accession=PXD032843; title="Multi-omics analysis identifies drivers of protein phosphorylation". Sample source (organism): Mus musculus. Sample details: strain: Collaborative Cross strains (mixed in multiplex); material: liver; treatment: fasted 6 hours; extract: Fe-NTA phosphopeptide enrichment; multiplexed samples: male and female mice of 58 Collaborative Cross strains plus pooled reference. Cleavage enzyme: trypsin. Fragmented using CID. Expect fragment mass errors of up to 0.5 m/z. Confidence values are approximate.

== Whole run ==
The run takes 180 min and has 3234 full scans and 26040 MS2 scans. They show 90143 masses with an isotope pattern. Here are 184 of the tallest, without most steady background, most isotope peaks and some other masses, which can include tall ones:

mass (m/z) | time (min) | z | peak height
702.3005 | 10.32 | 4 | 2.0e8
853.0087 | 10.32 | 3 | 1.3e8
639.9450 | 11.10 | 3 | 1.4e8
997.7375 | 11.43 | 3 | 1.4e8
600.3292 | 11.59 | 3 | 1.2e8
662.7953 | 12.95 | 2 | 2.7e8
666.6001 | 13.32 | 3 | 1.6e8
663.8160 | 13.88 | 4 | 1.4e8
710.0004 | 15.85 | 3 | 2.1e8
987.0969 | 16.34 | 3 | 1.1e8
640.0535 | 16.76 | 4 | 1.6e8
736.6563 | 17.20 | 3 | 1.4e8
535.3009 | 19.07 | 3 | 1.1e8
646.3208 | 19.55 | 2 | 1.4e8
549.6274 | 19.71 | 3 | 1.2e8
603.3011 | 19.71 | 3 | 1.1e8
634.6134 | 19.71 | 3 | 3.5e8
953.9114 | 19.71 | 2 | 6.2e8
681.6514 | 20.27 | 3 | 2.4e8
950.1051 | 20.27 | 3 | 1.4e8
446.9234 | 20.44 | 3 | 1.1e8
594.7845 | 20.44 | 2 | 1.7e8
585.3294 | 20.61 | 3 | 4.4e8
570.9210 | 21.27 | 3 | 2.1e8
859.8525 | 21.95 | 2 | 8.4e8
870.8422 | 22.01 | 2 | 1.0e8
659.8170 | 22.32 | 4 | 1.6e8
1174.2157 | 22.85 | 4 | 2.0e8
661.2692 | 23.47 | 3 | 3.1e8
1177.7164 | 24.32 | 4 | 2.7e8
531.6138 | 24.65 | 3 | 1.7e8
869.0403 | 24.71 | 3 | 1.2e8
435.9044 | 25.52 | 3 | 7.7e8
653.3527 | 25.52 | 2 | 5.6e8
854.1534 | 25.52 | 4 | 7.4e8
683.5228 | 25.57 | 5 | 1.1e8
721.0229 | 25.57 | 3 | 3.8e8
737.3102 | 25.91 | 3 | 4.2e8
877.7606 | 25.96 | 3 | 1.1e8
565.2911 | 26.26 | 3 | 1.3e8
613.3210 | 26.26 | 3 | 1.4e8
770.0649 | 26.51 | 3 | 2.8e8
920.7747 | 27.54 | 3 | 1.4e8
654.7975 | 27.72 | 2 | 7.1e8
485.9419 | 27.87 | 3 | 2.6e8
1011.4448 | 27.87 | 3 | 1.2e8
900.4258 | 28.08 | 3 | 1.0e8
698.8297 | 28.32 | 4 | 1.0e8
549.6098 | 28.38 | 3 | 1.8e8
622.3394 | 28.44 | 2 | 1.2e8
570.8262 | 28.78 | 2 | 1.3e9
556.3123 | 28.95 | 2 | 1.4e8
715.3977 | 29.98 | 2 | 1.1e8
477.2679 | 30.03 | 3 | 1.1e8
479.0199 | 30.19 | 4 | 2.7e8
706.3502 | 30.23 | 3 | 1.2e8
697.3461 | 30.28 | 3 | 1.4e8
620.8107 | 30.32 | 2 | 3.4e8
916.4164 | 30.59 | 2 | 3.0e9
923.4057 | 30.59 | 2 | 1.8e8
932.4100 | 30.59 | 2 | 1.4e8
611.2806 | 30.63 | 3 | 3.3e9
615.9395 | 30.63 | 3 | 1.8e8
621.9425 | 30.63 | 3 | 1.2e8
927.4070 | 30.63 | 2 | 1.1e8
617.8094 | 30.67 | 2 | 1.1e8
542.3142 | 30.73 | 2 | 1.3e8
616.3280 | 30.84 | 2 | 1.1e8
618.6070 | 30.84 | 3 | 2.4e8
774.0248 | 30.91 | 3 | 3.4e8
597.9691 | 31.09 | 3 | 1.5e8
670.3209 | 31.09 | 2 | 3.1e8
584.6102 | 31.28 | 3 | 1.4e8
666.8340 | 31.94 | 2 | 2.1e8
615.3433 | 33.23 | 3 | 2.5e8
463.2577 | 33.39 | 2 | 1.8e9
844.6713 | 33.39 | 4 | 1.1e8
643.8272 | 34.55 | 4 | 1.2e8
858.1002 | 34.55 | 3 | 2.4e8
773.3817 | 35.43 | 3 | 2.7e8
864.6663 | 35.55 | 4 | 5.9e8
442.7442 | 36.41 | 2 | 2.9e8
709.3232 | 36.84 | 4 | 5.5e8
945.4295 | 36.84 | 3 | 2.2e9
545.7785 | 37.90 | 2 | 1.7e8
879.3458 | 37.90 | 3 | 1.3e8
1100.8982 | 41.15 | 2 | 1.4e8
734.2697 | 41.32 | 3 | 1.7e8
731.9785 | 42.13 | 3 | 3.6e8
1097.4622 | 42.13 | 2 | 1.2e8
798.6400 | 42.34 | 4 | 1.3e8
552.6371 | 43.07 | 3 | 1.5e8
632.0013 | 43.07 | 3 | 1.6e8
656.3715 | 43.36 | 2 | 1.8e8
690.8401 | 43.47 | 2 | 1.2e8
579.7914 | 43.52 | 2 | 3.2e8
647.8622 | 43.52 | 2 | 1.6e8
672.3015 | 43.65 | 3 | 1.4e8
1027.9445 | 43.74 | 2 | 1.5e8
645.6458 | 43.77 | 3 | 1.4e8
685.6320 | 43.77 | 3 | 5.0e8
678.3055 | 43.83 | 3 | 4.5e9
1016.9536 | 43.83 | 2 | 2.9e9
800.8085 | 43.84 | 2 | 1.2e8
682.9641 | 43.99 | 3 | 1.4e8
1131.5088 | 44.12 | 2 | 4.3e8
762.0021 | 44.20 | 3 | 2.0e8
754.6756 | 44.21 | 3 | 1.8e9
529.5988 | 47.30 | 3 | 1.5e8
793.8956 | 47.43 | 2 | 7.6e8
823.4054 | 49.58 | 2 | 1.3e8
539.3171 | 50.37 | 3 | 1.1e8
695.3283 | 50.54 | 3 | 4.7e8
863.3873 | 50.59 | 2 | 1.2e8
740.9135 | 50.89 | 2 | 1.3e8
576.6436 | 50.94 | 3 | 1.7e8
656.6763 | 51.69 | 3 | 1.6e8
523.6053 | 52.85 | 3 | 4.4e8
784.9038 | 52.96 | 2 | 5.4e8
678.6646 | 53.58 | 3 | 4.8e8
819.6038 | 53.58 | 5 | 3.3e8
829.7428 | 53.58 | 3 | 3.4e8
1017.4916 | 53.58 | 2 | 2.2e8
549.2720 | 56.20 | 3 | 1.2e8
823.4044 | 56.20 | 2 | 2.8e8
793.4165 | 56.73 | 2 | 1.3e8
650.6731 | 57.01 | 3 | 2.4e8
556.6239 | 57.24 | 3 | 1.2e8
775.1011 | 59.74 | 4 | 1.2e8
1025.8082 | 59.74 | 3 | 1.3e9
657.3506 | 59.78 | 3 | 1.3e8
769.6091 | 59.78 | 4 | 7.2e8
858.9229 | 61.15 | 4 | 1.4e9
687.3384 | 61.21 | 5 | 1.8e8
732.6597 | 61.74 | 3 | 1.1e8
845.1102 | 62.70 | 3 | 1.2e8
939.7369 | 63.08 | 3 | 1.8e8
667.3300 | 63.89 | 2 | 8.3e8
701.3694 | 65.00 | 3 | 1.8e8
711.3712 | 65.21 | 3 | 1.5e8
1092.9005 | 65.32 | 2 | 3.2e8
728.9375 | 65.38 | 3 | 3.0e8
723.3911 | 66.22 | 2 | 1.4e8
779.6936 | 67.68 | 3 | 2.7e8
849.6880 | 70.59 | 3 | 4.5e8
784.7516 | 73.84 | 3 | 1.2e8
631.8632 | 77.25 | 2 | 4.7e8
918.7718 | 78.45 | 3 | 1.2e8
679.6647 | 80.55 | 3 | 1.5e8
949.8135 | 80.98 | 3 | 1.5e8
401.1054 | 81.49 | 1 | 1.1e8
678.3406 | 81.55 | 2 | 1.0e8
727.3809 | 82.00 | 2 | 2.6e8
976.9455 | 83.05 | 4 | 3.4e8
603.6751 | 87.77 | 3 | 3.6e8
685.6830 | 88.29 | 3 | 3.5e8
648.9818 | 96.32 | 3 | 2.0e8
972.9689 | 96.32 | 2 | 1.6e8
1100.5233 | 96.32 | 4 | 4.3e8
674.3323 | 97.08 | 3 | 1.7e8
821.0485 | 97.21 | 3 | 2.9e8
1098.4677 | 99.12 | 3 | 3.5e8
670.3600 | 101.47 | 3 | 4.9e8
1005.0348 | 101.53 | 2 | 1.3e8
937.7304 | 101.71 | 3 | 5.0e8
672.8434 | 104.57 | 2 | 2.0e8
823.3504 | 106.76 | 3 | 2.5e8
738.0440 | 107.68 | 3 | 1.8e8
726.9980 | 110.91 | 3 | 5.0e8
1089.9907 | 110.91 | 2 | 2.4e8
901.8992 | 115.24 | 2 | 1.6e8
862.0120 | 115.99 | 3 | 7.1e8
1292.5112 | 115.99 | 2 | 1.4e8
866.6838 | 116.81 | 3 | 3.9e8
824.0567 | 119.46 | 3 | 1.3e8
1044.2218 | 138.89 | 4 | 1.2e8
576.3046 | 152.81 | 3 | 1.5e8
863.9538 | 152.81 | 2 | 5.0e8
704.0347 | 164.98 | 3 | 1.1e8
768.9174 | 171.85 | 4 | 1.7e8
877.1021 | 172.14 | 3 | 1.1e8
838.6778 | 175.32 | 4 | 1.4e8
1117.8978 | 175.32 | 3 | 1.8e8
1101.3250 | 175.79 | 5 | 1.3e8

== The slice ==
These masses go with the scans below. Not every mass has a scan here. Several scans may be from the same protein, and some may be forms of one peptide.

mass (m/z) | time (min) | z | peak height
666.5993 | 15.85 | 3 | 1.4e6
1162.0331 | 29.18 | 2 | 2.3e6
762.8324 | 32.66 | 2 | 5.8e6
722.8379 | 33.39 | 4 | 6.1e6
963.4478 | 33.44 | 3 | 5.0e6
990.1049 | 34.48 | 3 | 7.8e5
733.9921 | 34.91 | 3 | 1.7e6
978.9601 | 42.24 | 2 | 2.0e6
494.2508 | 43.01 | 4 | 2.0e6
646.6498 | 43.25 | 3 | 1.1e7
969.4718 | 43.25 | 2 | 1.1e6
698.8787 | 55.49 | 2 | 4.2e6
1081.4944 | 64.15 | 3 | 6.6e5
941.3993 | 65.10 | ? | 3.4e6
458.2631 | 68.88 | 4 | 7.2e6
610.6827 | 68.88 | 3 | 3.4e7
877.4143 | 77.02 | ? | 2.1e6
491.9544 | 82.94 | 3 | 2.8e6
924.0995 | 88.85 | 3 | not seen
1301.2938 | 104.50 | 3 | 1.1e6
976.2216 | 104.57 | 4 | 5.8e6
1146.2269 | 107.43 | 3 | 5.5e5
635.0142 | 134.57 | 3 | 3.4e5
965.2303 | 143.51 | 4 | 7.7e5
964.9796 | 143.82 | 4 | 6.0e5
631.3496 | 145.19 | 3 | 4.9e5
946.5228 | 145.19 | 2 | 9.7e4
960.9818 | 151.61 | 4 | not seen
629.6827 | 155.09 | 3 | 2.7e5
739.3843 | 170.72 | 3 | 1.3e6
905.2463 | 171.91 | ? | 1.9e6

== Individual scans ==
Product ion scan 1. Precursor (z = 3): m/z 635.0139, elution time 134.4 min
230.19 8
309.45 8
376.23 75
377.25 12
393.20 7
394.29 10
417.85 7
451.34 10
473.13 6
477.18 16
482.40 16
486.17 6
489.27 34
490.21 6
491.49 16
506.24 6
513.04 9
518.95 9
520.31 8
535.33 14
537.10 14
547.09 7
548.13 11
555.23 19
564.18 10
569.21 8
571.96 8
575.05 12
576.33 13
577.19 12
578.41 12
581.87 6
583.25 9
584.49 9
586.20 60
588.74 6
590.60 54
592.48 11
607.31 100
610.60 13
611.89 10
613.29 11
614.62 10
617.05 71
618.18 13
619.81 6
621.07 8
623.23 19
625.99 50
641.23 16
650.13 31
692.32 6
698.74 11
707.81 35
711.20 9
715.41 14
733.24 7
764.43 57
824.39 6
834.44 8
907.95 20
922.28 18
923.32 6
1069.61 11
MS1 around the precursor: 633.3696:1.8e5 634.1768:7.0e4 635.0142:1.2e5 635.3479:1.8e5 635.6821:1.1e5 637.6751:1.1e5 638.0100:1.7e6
Ion assignments: y1 (376.23), y2 (489.27), y4 (733.24), y5 (834.44), y5(2+) (417.85), y6(2+) (491.49), y7(2+) (548.13), b3 (623.23), b6 (922.28), b7 (1069.61), b7(2+) (535.33), b8(2+) (586.20), b9(2+) (650.13), b10(2+) (707.81), b11(2+) (764.43), b4-H2O (692.32), b6-H3PO4 (824.39), b7-H3PO4(2+) (486.17), b8-H3PO4(2+) (537.10), b10-H2O(2+) (698.74), y9(2+) or b9-H2O(2+) (641.23), y1 13C (377.25), y2 13C (490.21), b6 13C (923.32)
ID: (+229.16)-IIS(+79.97)SVIM(+15.99)TEDIK(+229.16) - fair, 70%; or (+229.16)-IISS(+79.97)VIM(+15.99)TEDIK(+229.16) - speculative, 30%
The site of the modification is ambiguous.
From: Eukaryotic translation initiation factor 4 gamma 1 (Eif4g1, Q6NZJ6)

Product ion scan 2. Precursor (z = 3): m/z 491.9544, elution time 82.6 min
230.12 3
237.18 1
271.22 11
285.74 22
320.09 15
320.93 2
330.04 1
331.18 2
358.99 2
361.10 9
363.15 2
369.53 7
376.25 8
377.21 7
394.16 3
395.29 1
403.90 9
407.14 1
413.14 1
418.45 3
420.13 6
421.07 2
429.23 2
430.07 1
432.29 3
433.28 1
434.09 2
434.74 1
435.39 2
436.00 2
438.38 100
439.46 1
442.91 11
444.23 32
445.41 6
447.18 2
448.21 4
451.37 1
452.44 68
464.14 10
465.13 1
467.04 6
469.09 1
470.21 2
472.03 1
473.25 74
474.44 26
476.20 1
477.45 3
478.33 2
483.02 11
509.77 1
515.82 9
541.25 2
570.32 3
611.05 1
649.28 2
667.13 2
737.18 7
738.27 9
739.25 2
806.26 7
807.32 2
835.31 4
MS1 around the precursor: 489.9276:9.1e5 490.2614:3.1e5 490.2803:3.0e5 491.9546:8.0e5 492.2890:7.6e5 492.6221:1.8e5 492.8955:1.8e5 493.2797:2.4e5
Ion assignments: y1 (376.25), y2 (473.25), y3 (570.32), y3(2+) (285.74), y4 (737.18), y7(2+) (515.82), b2 (444.23), b3(2+) (271.22), b6-H3PO4(2+) (403.90), b4(2+) or y4-H3PO4(2+) (320.09), b7-H3PO4(2+) or b6(2+) (452.44), b2 13C (445.41), y2 13C (474.44)
ID: (+229.16)-TLPPVS(+79.97)PPK(+229.16) - firm, 99%
From: Eukaryotic translation initiation factor 4 gamma 1 (Eif4g1, Q6NZJ6)

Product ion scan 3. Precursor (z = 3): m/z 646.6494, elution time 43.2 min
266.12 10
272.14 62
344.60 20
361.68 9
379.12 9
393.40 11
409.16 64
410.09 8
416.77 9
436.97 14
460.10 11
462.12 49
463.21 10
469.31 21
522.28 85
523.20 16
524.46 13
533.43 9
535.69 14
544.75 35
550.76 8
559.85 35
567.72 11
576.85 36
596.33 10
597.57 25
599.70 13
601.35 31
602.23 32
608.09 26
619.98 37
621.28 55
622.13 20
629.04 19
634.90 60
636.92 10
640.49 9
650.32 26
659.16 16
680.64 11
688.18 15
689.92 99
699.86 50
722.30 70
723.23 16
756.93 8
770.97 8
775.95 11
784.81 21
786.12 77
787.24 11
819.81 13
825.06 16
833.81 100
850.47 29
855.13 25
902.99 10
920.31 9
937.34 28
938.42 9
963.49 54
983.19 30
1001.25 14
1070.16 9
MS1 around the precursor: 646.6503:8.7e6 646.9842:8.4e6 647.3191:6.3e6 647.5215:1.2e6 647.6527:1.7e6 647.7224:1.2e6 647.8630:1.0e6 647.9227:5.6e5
Ion assignments: y2 (272.14), y3 (409.16), y4 (522.28), y5 (621.28), y6 (722.30), y6(2+) (361.68), y7 (850.47), y8 (937.34), y8(2+) (469.31), y9(2+) (533.43), y10(2+) (576.85), y12(2+) (689.92), b4 (786.12), b6 (1001.25), b7(2+) (544.75), b9(2+) (659.16), b12(2+) (833.81), b2-H3PO4 (462.12), b4-H3PO4 (688.18), b8-H3PO4(2+) (559.85), b9-H2O(2+) (650.32), b10-H2O(2+) (699.86), b12-H3PO4(2+) (784.81), y3 13C (410.09), b2-H3PO4 13C (463.21), y4 13C (523.20), y5 13C (622.13), y6 13C (723.23), b4 13C (787.24), y8 13C (938.42)
ID: (+229.16)-YS(+79.97)PESQSQTVLHPR - firm, 99%
From: Nuclear receptor corepressor 1 (Ncor1, Q60974)

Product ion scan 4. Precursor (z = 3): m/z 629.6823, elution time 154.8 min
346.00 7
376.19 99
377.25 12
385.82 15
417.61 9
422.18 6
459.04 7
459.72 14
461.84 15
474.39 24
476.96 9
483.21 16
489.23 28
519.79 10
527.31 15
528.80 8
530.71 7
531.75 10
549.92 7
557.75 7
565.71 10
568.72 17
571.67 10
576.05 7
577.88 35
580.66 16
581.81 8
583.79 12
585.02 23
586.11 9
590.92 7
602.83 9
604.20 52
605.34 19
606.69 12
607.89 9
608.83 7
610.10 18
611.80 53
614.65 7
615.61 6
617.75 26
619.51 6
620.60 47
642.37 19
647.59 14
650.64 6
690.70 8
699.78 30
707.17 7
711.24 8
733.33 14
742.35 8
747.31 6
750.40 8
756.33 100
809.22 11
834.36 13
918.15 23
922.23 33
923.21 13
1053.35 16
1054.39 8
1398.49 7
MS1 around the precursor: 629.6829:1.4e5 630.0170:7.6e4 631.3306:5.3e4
Ion assignments: y1 (376.19), y2 (489.23), y3 (604.20), y4 (733.33), y5 (834.36), y5(2+) (417.61), y6(2+) (483.21), b5 (809.22), b6 (922.23), b6(2+) (461.84), b7 (1053.35), b7(2+) (527.31), b8(2+) (577.88), b9(2+) (642.37), b10 (1398.49), b10(2+) (699.78), b11(2+) (756.33), y7-H2O(2+) (530.71), b5-H3PO4 (711.24), b8-H3PO4(2+) (528.80), b8-H2O(2+) (568.72), b10-H3PO4(2+) (650.64), b10-H2O(2+) (690.70), b11-H2O(2+) (747.31), y1 13C (377.25), y3 13C (605.34), b6 13C (923.21), b7 13C (1054.39)
ID: (+229.16)-IIS(+79.97)SVIMTEDIK(+229.16) - tentative, 55%; or (+229.16)-IISS(+79.97)VIMTEDIK(+229.16) - tentative, 45%
The site of the modification is ambiguous.
From: Eukaryotic translation initiation factor 4 gamma 1 (Eif4g1, Q6NZJ6)

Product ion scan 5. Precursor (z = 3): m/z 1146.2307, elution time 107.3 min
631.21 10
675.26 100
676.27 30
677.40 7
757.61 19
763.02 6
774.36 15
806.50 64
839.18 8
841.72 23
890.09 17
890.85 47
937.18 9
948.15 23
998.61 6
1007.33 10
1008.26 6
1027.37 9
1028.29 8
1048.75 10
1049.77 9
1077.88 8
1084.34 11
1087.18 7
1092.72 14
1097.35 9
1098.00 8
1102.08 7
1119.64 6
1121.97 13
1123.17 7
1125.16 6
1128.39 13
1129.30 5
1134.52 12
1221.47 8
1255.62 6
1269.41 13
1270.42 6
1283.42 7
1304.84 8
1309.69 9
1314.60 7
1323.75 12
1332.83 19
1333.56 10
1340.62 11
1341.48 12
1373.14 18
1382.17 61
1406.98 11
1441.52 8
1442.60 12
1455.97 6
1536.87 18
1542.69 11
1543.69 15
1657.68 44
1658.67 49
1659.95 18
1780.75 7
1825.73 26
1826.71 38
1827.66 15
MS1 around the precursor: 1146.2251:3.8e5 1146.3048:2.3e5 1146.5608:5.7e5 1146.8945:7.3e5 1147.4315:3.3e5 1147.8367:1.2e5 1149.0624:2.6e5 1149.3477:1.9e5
Ion assignments: y4 (675.26), y5 (774.36), y13(2+) (806.50), y14(2+) (841.72), y15(2+) (890.85), y16(2+) (948.15), y17(2+) (998.61), y18(2+) (1048.75), y19(2+) (1084.34), b4 (631.21), b8 (1027.37), b11 (1340.62), b12 (1441.52), b13 (1542.69), b14 (1657.68), b16 (1825.73), b19(2+) (1077.88), b25-H3PO4(2+) (1332.83), y4 13C (676.27), b11 13C (1341.48), b14 13C (1658.67)
ID: (+229.16)-GNTEPVAELEATTDPAPC(+57.02)AS(+79.97)PSSAVPTTK(+229.16) - fair, 75%; or (+229.16)-GNTEPVAELEATTDPAPC(+57.02)ASPSS(+79.97)AVPTTK(+229.16) - speculative, 10%; or (+229.16)-GNTEPVAELEATTDPAPC(+57.02)ASPS(+79.97)SAVPTTK(+229.16) - speculative, 10%
The site of the modification is ambiguous.
From: Nuclear receptor corepressor 1 (Ncor1, Q60974)

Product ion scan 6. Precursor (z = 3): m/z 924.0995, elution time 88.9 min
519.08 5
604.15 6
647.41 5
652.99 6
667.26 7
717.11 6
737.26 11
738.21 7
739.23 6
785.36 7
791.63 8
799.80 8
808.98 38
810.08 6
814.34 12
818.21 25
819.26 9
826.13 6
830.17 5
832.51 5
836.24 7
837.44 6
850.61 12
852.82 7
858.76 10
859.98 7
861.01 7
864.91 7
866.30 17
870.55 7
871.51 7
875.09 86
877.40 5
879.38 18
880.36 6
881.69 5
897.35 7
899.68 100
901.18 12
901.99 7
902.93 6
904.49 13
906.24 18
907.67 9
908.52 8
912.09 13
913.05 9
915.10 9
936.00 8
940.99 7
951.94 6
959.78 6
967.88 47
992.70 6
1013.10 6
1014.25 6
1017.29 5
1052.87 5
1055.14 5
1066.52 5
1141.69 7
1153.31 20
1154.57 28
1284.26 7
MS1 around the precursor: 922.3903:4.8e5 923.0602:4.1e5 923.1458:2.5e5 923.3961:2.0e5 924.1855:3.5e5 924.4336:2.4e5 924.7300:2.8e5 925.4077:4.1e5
Ion assignments: y6 (737.26), y10(2+) (652.99), y13(2+) (808.98), y18(2+) (1066.52), b8 (1153.31), b13(2+) (879.38), b13-H3PO4(2+) (830.17), y16(2+) or b15-H3PO4(2+) (967.88)
ID: (+229.16)-QLS(+79.97)PTPGYPSQYQLYAM(+15.99)ENTR at M+1 - speculative, 35%; or (+229.16)-Q(+0.98)LS(+79.97)PTPGYPSQYQLYAM(+15.99)ENTR - speculative, 10%; or anything else - tentative, 55%
A deamidated peptide is hard to tell from a heavier isotope of the unmodified one.
From: Nuclear receptor corepressor 1 (Ncor1, Q60974), if the peptide is right

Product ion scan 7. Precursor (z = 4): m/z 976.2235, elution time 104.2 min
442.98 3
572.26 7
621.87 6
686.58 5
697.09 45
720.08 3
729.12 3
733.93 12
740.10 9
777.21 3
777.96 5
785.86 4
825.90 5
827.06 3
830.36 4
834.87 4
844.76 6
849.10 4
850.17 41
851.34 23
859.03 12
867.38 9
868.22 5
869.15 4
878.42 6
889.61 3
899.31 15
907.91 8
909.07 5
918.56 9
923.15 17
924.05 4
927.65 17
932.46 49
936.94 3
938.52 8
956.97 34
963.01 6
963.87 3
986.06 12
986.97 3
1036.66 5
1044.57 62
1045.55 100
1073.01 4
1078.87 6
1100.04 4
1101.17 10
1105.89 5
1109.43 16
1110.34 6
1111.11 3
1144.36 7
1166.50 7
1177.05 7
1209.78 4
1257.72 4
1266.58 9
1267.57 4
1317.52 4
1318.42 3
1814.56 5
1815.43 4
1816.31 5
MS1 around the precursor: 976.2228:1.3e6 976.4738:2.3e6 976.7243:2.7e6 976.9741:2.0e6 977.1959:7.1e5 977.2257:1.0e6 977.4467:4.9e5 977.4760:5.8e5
Ion assignments: y7(2+) (442.98), y17(2+) (932.46), y19(2+) (1044.57), y19(3+) (697.09), y20(2+) (1109.43), y20(3+) (740.10), y9-H2O (1036.66), y17-H2O(2+) (923.15), b4-H3PO4 (572.26), b15-H3PO4(2+) (859.03), b7-H3PO4 or y7-NH3 (867.38)
ID: (+229.16)-TAST(+79.97)PTPPQTGGS(+79.97)LEPQPNGESPQVAVIIRPDDR - speculative, 20%; or (+229.16)-TAST(+79.97)PT(+79.97)PPQTGGSLEPQPNGESPQVAVIIRPDDR - speculative, 15%; or (+229.16)-TAST(+79.97)PTPPQT(+79.97)GGSLEPQPNGESPQVAVIIRPDDR - speculative, 15%; or (+229.16)-TAS(+79.97)TPTPPQTGGS(+79.97)LEPQPNGESPQVAVIIRPDDR - speculative, 10%; or anything else - tentative, 40%
The site of the modification is ambiguous.
From: Eukaryotic translation initiation factor 4 gamma 1 (Eif4g1, Q6NZJ6), if the peptide is right

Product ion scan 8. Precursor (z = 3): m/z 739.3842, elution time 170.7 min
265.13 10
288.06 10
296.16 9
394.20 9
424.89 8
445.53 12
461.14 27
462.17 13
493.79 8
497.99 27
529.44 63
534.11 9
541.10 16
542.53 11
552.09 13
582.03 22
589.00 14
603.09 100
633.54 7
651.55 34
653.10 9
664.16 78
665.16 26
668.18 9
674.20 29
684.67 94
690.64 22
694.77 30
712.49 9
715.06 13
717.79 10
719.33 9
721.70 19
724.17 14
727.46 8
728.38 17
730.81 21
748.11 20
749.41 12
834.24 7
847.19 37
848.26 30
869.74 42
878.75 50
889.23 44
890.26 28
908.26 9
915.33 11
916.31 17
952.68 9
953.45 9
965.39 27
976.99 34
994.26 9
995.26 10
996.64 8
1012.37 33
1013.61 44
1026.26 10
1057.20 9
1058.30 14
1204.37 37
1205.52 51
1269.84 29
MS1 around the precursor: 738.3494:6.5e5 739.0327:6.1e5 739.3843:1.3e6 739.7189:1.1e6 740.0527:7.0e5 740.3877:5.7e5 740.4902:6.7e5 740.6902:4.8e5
Ion assignments: y2 (265.13), y4 (461.14), y9 (915.33), y10 (1012.37), b4 (664.16), b6 (889.23), b9 (1204.37), b9(2+) (603.09), b10(2+) (651.55), b12(2+) (728.38), b15(2+) (878.75), b12-H2O(2+) or y14-H2O(2+) (719.33), b18-H3PO4(2+) or b17(2+) (976.99), b4 13C (665.16), b6 13C (890.26)
ID: (+229.16)-S(+79.97)PGLPQPAFPPGQTAPVVF - fair, 65%; or anything else - speculative, 35%
From: Eukaryotic translation initiation factor 4 gamma 1 (Eif4g1, Q6NZJ6), if the peptide is right

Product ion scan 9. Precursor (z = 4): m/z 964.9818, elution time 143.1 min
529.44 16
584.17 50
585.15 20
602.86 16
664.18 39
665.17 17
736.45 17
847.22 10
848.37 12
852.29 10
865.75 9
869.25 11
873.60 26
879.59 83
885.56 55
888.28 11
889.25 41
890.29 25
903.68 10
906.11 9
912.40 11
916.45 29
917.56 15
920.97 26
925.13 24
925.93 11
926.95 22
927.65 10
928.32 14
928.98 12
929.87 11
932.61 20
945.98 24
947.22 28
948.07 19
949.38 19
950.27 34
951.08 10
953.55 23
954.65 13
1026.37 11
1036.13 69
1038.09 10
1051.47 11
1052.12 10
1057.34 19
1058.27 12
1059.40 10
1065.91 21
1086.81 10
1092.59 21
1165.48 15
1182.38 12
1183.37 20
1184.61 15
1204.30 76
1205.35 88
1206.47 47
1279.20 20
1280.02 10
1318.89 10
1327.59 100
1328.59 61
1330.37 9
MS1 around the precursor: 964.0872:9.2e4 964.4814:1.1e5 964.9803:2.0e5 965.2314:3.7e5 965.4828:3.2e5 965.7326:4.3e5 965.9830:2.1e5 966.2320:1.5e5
Ion assignments: y5 (584.17), y17(2+) (953.55), y19(2+) (1051.47), y20(2+) (1086.81), y25(2+) (1327.59), b4 (664.18), b6 (889.25), b8 (1057.34), b9 (1204.30), b18(2+) (1026.37), y8-H2O (928.32), b7-H3PO4 (888.28), b17-H3PO4(2+) (927.65), y5 13C (585.15), b4 13C (665.17), b6 13C (890.29), b8 13C (1058.27)
ID: (+229.16)-S(+79.97)PGLPQPAFPPGQTAPVVFSTPQATQM(+15.99)NTPSQPR - good, 90%
From: Eukaryotic translation initiation factor 4 gamma 1 (Eif4g1, Q6NZJ6)

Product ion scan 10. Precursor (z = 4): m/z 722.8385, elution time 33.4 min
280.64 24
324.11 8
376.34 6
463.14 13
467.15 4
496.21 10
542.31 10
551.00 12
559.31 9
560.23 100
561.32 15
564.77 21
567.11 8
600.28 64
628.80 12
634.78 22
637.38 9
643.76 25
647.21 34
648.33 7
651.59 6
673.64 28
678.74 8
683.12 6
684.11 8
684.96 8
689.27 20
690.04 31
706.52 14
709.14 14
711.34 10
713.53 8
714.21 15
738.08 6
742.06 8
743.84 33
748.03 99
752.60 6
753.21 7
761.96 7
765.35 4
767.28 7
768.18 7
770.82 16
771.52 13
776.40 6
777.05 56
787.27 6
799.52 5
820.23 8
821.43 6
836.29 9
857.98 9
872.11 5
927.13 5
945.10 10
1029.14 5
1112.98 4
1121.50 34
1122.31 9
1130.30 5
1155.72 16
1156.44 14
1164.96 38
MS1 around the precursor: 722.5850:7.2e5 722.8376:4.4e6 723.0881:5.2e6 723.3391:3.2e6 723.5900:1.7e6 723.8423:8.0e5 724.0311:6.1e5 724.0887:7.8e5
Ion assignments: y2 (463.14), y3 (560.23), y3(2+) (280.64), y4 (647.21), y4(2+) (324.11), y12(2+) (752.60), b2 (496.21), b3 (567.11), b8(2+) (564.77), b9(2+) (600.28), b10(2+) (628.80), b17(2+) (1029.14), b19(2+) (1121.50), b20(2+) (1164.96), y3-H2O (542.31), y12-H2O(2+) (743.84), y14-H2O(2+) (836.29), b6-H3PO4 (820.23), b11-H3PO4(2+) (643.76), y3 13C (561.32), y4 13C (648.33)
ID: (+229.16)-HEAPSS(+79.97)PLAGQPC(+57.02)GDDQNASPSK(+229.16) - good, 90%; or (+229.16)-HEAPS(+79.97)SPLAGQPC(+57.02)GDDQNASPSK(+229.16) - speculative, 10%
The site of the modification is ambiguous.
From: a variant or close relative of Nuclear receptor corepressor 1 (Ncor1, Q60974)

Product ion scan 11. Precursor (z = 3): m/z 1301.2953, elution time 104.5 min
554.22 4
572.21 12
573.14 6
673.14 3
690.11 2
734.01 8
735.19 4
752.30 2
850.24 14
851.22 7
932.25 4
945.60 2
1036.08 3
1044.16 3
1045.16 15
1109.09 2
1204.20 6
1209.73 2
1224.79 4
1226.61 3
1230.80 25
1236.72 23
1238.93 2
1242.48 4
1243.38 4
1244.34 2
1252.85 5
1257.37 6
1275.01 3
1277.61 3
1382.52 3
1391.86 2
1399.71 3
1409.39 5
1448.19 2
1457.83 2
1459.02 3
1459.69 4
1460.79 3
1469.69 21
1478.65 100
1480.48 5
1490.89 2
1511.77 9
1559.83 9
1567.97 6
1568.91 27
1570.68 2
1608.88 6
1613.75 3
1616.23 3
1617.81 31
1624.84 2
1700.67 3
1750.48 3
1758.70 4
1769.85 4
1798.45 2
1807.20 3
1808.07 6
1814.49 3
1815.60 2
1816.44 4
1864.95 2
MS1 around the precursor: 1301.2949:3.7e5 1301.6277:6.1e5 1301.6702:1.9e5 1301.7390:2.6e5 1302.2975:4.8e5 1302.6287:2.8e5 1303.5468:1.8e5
Ion assignments: y17(2+) (932.25), y20(2+) (1109.09), y23(2+) (1277.61), y27(2+) (1469.69), y24-H3PO4(2+) (1257.37), y30-H3PO4(2+) (1567.97), b4-H3PO4 (572.21), b6-H2O (850.24), b6-H2O 13C (851.22)
ID: (+229.16)-TAST(+79.97)PTPPQTGGS(+79.97)LEPQPNGESPQVAVIIRPDDR - speculative, 30%; or (+229.16)-TAS(+79.97)TPTPPQTGGS(+79.97)LEPQPNGESPQVAVIIRPDDR - speculative, 15%; or (+229.16)-TASTPT(+79.97)PPQTGGS(+79.97)LEPQPNGESPQVAVIIRPDDR - speculative, 10%; or (+229.16)-TAST(+79.97)PTPPQTGGSLEPQPNGES(+79.97)PQVAVIIRPDDR - speculative, 5%; or anything else - tentative, 40%
The site of the modification is ambiguous.
From: Eukaryotic translation initiation factor 4 gamma 1 (Eif4g1, Q6NZJ6), if the peptide is right

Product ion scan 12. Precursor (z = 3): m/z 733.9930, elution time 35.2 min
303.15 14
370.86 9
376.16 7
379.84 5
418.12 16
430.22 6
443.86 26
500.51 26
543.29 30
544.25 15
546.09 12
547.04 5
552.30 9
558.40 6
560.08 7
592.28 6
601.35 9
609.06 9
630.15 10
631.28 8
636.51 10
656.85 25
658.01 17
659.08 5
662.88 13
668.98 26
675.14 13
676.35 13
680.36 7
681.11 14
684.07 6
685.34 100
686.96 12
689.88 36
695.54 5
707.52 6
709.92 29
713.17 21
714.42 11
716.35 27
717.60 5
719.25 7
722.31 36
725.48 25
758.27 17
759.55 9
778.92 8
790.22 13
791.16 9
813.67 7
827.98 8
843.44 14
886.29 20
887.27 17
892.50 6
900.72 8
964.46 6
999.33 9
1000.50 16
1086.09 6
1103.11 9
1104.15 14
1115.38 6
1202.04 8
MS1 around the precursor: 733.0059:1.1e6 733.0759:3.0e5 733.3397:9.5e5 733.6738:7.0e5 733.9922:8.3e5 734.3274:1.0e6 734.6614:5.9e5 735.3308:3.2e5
Ion assignments: y2 (303.15), y3 (418.12), y4 (546.09), y5 (675.14), y6 (790.22), y8 (1086.09), y9(2+) (601.35), b2 (430.22), b3 (543.29), b4 (630.15), b5 (758.27), b6 (886.29), b7 (999.33), b12(2+) (827.98), y9-H3PO4(2+) (552.30), b10-H3PO4(2+) (656.85), b12-H3PO4(2+) (778.92), b15-H3PO4(2+) (964.46), y4 13C (547.04)
ID: (+229.16)-EALSQQLDS(+79.97)EDEQDQR - firm, 99%
From: ADP-ribosylation factor-like protein 13B (Arl13b, Q640N2)

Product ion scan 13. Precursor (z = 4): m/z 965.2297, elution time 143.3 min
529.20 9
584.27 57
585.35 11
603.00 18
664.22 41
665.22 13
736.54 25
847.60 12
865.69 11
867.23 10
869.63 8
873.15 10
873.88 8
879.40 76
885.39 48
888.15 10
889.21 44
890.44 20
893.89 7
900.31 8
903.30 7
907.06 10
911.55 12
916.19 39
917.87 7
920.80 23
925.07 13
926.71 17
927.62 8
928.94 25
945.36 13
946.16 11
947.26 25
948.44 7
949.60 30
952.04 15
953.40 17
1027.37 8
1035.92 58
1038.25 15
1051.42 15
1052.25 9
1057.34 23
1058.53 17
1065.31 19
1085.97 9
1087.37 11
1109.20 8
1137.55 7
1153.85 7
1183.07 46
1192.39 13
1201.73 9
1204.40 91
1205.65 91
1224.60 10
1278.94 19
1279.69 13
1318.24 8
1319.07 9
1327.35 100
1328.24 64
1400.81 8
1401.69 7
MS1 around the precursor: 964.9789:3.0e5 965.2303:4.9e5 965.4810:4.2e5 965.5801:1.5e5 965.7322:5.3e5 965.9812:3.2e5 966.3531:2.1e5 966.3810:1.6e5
Ion assignments: y5 (584.27), y17(2+) (953.40), y19(2+) (1051.42), y20(2+) (1087.37), y21(2+) (1137.55), y22(2+) (1201.73), y24(2+) (1278.94), y25(2+) (1327.35), y26(2+) (1400.81), b4 (664.22), b6 (889.21), b8 (1057.34), b9 (1204.40), y25-H2O(2+) (1318.24), y5 13C (585.35), b4 13C (665.22), b8 13C (1058.53)
ID: (+229.16)-S(+79.97)PGLPQPAFPPGQTAPVVFSTPQATQM(+15.99)NTPSQPR at M+1 - fair, 75%; or (+229.16)-S(+79.97)PGLPQ(+0.98)PAFPPGQTAPVVFSTPQATQM(+15.99)NTPSQPR - speculative, 5%; or anything else - speculative, 20%
A deamidated peptide is hard to tell from a heavier isotope of the unmodified one.
From: Eukaryotic translation initiation factor 4 gamma 1 (Eif4g1, Q6NZJ6), if the peptide is right

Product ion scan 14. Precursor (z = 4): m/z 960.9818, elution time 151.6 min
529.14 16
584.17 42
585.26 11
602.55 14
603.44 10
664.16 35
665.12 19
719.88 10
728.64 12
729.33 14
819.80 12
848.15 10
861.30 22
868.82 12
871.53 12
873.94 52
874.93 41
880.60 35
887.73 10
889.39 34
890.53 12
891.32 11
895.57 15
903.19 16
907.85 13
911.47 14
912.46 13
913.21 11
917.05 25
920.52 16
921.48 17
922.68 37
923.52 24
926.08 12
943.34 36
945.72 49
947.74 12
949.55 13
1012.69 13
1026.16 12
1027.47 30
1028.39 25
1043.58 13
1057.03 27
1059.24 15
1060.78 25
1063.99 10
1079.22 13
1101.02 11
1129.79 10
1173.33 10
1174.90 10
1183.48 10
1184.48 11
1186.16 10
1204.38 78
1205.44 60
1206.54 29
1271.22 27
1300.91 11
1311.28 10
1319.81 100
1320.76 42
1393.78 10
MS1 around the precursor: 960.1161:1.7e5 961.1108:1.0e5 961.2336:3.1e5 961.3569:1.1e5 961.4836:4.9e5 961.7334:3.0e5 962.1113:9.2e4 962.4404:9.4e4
Against scan 9, this peptide measures about 16.00 Da lighter. The peaks in common include scan 9's b4, b6, b9, b18(2+) and y5. Shifted by that mass, divided by the ion's charge: scan 9's y17(2+) to 945.72, y19(2+) to 1043.58, y20(2+) to 1079.22.
Ion assignments: y5 (584.17), y17(2+) (945.72), y19(2+) (1043.58), y20(2+) (1079.22), y21(2+) (1129.79), b4 (664.16), b6 (889.39), b9 (1204.38), b18(2+) (1026.16), b21-H2O(2+) or y22-H2O(2+) (1184.48), y5 13C (585.26), b4 13C (665.12), b6 13C (890.53), b9 13C (1205.44)
ID: (+229.16)-S(+79.97)PGLPQPAFPPGQTAPVVFSTPQATQMNTPSQPR - good, 85%; or anything else - speculative, 15%
From: Eukaryotic translation initiation factor 4 gamma 1 (Eif4g1, Q6NZJ6)

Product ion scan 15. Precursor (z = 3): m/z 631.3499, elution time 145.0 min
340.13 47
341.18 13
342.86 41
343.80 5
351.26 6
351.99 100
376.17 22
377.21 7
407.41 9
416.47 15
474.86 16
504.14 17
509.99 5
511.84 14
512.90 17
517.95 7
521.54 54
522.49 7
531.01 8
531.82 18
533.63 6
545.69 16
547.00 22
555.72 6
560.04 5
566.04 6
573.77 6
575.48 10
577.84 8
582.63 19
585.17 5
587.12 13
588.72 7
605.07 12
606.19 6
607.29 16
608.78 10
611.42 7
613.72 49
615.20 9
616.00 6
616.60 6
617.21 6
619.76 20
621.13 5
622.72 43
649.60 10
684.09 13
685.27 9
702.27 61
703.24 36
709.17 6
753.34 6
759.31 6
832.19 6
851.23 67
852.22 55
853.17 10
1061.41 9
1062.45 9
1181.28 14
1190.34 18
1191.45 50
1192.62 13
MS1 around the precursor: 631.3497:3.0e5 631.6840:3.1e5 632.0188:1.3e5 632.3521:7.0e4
Ion assignments: y1 (376.17), y2 (504.14), y3 (605.07), y4 (702.27), y7(2+) (521.54), b1 (342.86), b2 (509.99), b3 (607.29), b5 (851.23), b6(2+) (474.86), b7 (1061.41), b7(2+) (531.01), b8 (1190.34), b5-H3PO4 (753.34), b8-H3PO4(2+) (547.00), y1 13C (377.21), y4 13C (703.24)
ID: (+229.16)-LS(+79.97)PPFPLEPTQK(+229.16) - firm, 99%
From: Exophilin-5 (Exph5, Q0VAV2)

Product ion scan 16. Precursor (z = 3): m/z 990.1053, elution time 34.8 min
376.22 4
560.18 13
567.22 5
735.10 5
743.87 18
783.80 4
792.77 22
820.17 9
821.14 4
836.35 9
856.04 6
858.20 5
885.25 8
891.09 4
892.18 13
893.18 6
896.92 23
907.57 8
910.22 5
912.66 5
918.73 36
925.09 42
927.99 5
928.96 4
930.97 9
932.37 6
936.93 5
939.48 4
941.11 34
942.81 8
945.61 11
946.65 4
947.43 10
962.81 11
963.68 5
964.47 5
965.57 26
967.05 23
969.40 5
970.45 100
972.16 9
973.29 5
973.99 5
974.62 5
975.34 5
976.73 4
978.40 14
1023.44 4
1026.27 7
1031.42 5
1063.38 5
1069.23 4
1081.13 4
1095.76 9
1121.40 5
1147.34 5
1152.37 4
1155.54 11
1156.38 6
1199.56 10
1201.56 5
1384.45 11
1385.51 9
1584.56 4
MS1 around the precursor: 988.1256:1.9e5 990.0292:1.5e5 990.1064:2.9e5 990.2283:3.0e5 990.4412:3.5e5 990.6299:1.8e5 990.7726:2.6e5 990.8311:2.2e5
Compared with scan 10, the neutral mass is about 79.97 Da heavier. The peaks in common include scan 10's b3, b19(2+) and y3. Moved by the same mass, divided by the ion's charge: that scan's y12(2+) to 792.77.
Ion assignments: y3 (560.18), y8 (1155.54), y12 (1584.56), y12(2+) (792.77), y14(2+) (885.25), y17(2+) (1026.27), y20(2+) (1201.56), b3 (567.22), b6 (918.73), b9 (1199.56), b11 (1384.45), b15(2+) (907.57), b19(2+) (1121.40), y7-NH3 (1023.44), y12-H3PO4(2+) (743.87), y14-H3PO4(2+) (836.35), b11 13C (1385.51)
ID: (+229.16)-HEAPSS(+79.97)PLAGQPC(+57.02)GDDQNAS(+79.97)PSK(+229.16) - fair, 80%; or (+229.16)-HEAPS(+79.97)SPLAGQPC(+57.02)GDDQNAS(+79.97)PSK(+229.16) - speculative, 20%
The site of the modification is ambiguous.
From: a variant or close relative of Nuclear receptor corepressor 1 (Ncor1, Q60974)

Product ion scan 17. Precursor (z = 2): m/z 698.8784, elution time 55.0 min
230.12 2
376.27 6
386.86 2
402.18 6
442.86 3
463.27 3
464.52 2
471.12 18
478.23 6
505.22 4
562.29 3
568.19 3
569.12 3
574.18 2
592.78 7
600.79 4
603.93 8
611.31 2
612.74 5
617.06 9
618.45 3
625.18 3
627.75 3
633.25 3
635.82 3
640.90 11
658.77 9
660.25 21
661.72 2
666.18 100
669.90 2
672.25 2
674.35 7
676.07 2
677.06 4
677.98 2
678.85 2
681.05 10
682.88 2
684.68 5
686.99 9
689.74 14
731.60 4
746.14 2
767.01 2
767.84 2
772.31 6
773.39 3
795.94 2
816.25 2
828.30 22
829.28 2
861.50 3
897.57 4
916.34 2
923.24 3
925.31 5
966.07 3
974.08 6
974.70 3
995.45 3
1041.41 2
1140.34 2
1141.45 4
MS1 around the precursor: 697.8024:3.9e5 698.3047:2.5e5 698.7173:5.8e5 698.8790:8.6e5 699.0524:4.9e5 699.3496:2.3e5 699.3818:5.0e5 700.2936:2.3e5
Ion assignments: y1 (376.27), y2 (505.22), y3 (618.45), y5 (828.30), y6 (995.45), b2 (402.18), b3 (569.12), b4 (666.18), y6-H3PO4 (897.57), b3-H3PO4 (471.12), b4-H3PO4 (568.19), precursor-H2O(2+) (689.74), y5 13C (829.28)
ID: (+229.16)-GDS(+79.97)PIIEK(+229.16) - firm, 99%
From: PHD finger protein 11 (Phf11, A6H5X4)

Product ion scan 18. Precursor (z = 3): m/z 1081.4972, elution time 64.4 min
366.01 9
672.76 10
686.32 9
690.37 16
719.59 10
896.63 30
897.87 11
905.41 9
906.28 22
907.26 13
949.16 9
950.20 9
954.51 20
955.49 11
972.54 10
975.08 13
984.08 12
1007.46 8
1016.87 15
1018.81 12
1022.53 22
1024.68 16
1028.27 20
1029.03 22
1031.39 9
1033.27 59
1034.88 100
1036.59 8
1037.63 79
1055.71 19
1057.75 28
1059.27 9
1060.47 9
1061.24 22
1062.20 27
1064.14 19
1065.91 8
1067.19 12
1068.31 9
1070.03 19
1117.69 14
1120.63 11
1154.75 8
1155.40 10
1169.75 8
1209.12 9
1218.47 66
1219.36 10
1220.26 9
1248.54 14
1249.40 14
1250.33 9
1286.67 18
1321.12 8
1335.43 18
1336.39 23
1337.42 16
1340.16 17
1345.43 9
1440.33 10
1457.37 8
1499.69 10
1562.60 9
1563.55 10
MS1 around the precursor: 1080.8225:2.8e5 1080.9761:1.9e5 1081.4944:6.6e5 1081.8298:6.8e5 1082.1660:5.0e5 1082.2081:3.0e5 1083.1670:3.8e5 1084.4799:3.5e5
Ion assignments: y7 (690.37), y9 (906.28), y17(2+) (954.51), b4 (686.32), b7 (972.54), b9 (1248.54), b10 (1335.43), y11-NH3 (1155.40), b17-H3PO4(2+) (1055.71), b22-H2O(2+) (1340.16), y9 13C (907.26), b9 13C (1249.40)
ID: (+229.16)-TEPEQGTLYSPEQTS(+79.97)LHESEGSLGNSR - tentative, 55%; or (+229.16)-TEPEQGTLYSPEQT(+79.97)SLHESEGSLGNSR - speculative, 20%; or (+229.16)-TEPEQGTLYSPEQTSLHES(+79.97)EGSLGNSR - speculative, 5%; or anything else - speculative, 20%
The site of the modification is ambiguous.
From: Plakophilin-4 (Pkp4, Q68FH0)

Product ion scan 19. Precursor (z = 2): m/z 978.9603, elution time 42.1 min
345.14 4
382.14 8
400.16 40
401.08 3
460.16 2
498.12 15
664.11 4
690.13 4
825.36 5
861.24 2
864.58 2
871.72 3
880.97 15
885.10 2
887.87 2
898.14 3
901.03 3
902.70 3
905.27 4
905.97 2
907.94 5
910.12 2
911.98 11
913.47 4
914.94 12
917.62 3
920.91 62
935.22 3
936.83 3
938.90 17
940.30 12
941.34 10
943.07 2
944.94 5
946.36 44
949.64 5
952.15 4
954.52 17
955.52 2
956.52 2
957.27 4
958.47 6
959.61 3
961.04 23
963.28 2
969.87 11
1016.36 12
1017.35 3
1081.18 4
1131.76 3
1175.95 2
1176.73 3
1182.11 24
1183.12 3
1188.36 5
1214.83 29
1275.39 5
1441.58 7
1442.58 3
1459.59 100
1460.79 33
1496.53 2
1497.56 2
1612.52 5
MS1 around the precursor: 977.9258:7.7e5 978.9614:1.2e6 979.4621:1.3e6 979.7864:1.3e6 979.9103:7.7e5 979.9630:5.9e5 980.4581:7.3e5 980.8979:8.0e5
Ion assignments: y3 (345.14), y4 (460.16), y6 (690.13), y9 (1016.36), y11 (1188.36), y12 (1275.39), y14 (1459.59), b2 (498.12), b13 (1612.52), y14-H2O (1441.58), b2-H3PO4 (400.16), b4-H2O (664.11), precursor-H2O(2+) (969.87), b2-H3PO4 13C (401.08), y9 13C (1017.35)
ID: (+229.16)-ST(+79.97)PSSGDVQVTEDAVR - fair, 65%; or (+229.16)-S(+79.97)TPSSGDVQVTEDAVR - speculative, 30%
The site of the modification is ambiguous.
From: General transcription factor IIF subunit 1 (Gtf2f1, Q3THK3)

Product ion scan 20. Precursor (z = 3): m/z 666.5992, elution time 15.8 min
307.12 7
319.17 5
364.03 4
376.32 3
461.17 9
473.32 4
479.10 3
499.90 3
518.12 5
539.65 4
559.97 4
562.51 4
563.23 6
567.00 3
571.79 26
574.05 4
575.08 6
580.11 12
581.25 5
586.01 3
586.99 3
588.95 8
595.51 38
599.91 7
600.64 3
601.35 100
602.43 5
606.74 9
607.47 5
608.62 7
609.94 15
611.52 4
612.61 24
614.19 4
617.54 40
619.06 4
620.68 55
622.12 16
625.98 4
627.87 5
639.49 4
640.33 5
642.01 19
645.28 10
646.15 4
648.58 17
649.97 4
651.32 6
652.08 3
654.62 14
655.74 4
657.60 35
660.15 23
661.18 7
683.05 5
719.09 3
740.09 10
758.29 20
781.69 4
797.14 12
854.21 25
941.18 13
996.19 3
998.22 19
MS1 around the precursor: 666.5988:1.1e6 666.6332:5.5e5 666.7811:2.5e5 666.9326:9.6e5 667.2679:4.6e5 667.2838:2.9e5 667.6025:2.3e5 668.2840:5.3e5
Ion assignments: none made
ID: none found

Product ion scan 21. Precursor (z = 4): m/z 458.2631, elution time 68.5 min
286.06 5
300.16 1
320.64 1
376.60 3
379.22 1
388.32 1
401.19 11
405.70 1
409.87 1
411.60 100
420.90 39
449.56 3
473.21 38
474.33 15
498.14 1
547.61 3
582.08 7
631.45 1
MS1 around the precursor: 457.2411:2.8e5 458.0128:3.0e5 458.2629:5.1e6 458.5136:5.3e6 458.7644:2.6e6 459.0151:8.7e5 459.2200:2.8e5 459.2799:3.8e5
Against scan 2, this peptide measures about 356.18 Da heavier. Recurring here: that scan's y2 and y3(2+). Shifted by that mass, divided by the ion's charge: that scan's b3(2+) to 449.56 (b6(2+) here).
Ion assignments: y2 (473.21), y3(2+) (286.06), b5(2+) (401.19), b6(2+) (449.56), b8(2+) (547.61), b9-H3PO4(2+) (582.08), y2 13C (474.33)
ID: (+229.16)-REATLPPVS(+79.97)PPK(+229.16) - firm, 98%
From: Eukaryotic translation initiation factor 4 gamma 1 (Eif4g1, Q6NZJ6)

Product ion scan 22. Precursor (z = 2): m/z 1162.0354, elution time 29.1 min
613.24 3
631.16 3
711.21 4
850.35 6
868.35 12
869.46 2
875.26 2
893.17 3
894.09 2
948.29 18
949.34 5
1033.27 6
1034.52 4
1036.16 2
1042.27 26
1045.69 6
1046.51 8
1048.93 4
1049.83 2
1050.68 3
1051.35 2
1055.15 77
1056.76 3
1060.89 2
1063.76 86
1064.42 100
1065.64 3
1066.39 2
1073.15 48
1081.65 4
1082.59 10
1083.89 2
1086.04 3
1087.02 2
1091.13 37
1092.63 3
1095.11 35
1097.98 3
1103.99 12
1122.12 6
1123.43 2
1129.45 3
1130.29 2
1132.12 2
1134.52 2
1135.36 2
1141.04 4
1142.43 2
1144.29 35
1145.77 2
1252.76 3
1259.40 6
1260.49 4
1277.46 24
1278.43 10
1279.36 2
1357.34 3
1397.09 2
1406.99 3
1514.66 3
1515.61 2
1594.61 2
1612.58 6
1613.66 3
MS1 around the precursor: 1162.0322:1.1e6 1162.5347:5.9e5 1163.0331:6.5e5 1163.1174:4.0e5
Ion assignments: y9 (893.17), y13 (1277.46), y16 (1612.58), b4 (711.21), b7 (1046.51), y13-H2O (1259.40), y16-H3PO4 (1514.66), b4-H3PO4 (613.24), b7-H3PO4 (948.29), y9 13C (894.09), b7-H3PO4 13C (949.34), y13 13C (1278.43), y16 13C (1613.66)
ID: (+229.16)-GTS(+79.97)RPGT(+79.97)PSAEAASTSSTLR - speculative, 15%; or (+229.16)-GTS(+79.97)RPGTPSAEAASTSS(+79.97)TLR - speculative, 10%; or (+229.16)-GTS(+79.97)RPGTPSAEAASTS(+79.97)STLR - speculative, 10%; or (+229.16)-GTS(+79.97)RPGTPSAEAAS(+79.97)TSSTLR - speculative, 10%; or anything else - tentative, 55%
The site of the modification is ambiguous.
From: General transcription factor IIF subunit 1 (Gtf2f1, Q3THK3), if the peptide is right

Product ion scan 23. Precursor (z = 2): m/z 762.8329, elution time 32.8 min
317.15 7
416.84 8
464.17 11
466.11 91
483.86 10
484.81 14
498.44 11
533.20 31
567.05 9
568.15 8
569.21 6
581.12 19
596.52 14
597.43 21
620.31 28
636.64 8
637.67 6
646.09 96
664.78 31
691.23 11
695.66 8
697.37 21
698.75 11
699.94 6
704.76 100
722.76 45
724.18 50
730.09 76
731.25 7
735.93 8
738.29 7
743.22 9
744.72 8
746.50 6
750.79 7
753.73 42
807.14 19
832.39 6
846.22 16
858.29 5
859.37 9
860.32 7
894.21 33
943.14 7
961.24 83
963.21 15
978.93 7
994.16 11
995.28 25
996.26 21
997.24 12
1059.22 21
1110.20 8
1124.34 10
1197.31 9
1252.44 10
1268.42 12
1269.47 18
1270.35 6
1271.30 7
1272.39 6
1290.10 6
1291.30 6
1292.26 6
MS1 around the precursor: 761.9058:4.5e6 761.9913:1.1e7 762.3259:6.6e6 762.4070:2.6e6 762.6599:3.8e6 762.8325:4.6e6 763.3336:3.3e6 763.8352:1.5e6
Ion assignments: y3 (466.11), y4 (581.12), y6 (807.14), y7 (894.21), b1 (317.15), b2 (464.17), b7 (1059.22), y8-H3PO4 (963.21), y9-H3PO4 (1110.20), b3-H3PO4 (533.20), b4-H3PO4 (620.31), b6-H3PO4 (846.22), b7-H3PO4 (961.24), b8-H3PO4 (1124.34), b9-H3PO4 (1252.44), precursor-H2O(2+) (753.73)
ID: (+229.16)-SFS(+79.97)SPEDYQR - fair, 80%; or (+229.16)-SFSS(+79.97)PEDYQR - speculative, 20%
The site of the modification is ambiguous.
From: RNA-binding protein 7 (Rbm7, Q9CQT2)

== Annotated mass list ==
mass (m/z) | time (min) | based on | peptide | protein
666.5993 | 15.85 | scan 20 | not assigned | -
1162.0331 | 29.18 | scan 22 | (+229.16)-GTS(+79.97)RPGT(+79.97)PSAEAASTSSTLR (only a guess) | Gtf2f1, if the peptide is right
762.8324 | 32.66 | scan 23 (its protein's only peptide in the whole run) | (+229.16)-SFS(+79.97)SPEDYQR (site uncertain) | Rbm7 (rests on one peptide)
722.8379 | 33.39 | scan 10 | (+229.16)-HEAPSS(+79.97)PLAGQPC(+57.02)GDDQNASPSK(+229.16) (site uncertain) | a variant or close relative of Ncor1
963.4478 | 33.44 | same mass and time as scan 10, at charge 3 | (+229.16)-HEAPSS(+79.97)PLAGQPC(+57.02)GDDQNASPSK(+229.16) (site uncertain) | a variant or close relative of Ncor1
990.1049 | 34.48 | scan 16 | (+229.16)-HEAPSS(+79.97)PLAGQPC(+57.02)GDDQNAS(+79.97)PSK(+229.16) (site uncertain) | a variant or close relative of Ncor1
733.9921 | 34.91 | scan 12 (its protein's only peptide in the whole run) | (+229.16)-EALSQQLDS(+79.97)EDEQDQR | Arl13b (rests on one peptide)
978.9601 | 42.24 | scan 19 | (+229.16)-ST(+79.97)PSSGDVQVTEDAVR (site uncertain) | Gtf2f1
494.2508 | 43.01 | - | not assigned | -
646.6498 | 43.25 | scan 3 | (+229.16)-YS(+79.97)PESQSQTVLHPR | Ncor1
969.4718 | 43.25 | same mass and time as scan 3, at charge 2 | (+229.16)-YS(+79.97)PESQSQTVLHPR | Ncor1
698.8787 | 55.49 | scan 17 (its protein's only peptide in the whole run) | (+229.16)-GDS(+79.97)PIIEK(+229.16) | Phf11 (rests on one peptide)
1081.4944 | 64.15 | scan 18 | (+229.16)-TEPEQGTLYSPEQTS(+79.97)LHESEGSLGNSR (site uncertain) | Pkp4
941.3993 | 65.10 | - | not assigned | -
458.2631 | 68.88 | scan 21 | (+229.16)-REATLPPVS(+79.97)PPK(+229.16) | Eif4g1
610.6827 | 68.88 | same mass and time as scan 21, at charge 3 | (+229.16)-REATLPPVS(+79.97)PPK(+229.16) | Eif4g1
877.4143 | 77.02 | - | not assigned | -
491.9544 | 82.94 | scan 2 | (+229.16)-TLPPVS(+79.97)PPK(+229.16) | Eif4g1
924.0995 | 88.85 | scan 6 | (+229.16)-QLS(+79.97)PTPGYPSQYQLYAM(+15.99)ENTR at M+1 (only a guess) | Ncor1, if the peptide is right
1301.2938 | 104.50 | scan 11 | (+229.16)-TAST(+79.97)PTPPQTGGS(+79.97)LEPQPNGESPQVAVIIRPDDR (only a guess) | Eif4g1, if the peptide is right
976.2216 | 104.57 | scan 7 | (+229.16)-TAST(+79.97)PTPPQTGGS(+79.97)LEPQPNGESPQVAVIIRPDDR (only a guess) | Eif4g1, if the peptide is right
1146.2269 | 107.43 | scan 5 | (+229.16)-GNTEPVAELEATTDPAPC(+57.02)AS(+79.97)PSSAVPTTK(+229.16) (site uncertain) | Ncor1
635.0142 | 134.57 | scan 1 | (+229.16)-IIS(+79.97)SVIM(+15.99)TEDIK(+229.16) (site uncertain) | Eif4g1
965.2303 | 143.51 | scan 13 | (+229.16)-S(+79.97)PGLPQPAFPPGQTAPVVFSTPQATQM(+15.99)NTPSQPR at M+1 (uncertain) | Eif4g1, if the peptide is right
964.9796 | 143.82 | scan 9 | (+229.16)-S(+79.97)PGLPQPAFPPGQTAPVVFSTPQATQM(+15.99)NTPSQPR | Eif4g1
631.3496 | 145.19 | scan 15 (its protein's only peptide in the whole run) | (+229.16)-LS(+79.97)PPFPLEPTQK(+229.16) | Exph5 (rests on one peptide)
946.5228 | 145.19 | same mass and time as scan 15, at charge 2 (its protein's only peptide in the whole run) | (+229.16)-LS(+79.97)PPFPLEPTQK(+229.16) | Exph5 (rests on one peptide)
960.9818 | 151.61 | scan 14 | (+229.16)-S(+79.97)PGLPQPAFPPGQTAPVVFSTPQATQMNTPSQPR | Eif4g1
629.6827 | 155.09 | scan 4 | (+229.16)-IIS(+79.97)SVIMTEDIK(+229.16) (site uncertain) | Eif4g1
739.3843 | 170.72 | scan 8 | (+229.16)-S(+79.97)PGLPQPAFPPGQTAPVVF (uncertain) | Eif4g1, if the peptide is right
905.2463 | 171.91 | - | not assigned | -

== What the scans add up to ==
- Scans 1, 2, 4, 9, 14 and 21: 4 peptides of Eukaryotic translation initiation factor 4 gamma 1 (Eif4g1, Q6NZJ6). These scans cover residues 15-48, 719-730 and 1223-1234 of its 1600 residues. Scans 7, 8, 11 and 13 may belong here too.
- Scans 3, 5, 10 and 16: 3 peptides of Nuclear receptor corepressor 1 (Ncor1, Q60974) or of its close relatives. Scan 6 may belong here too.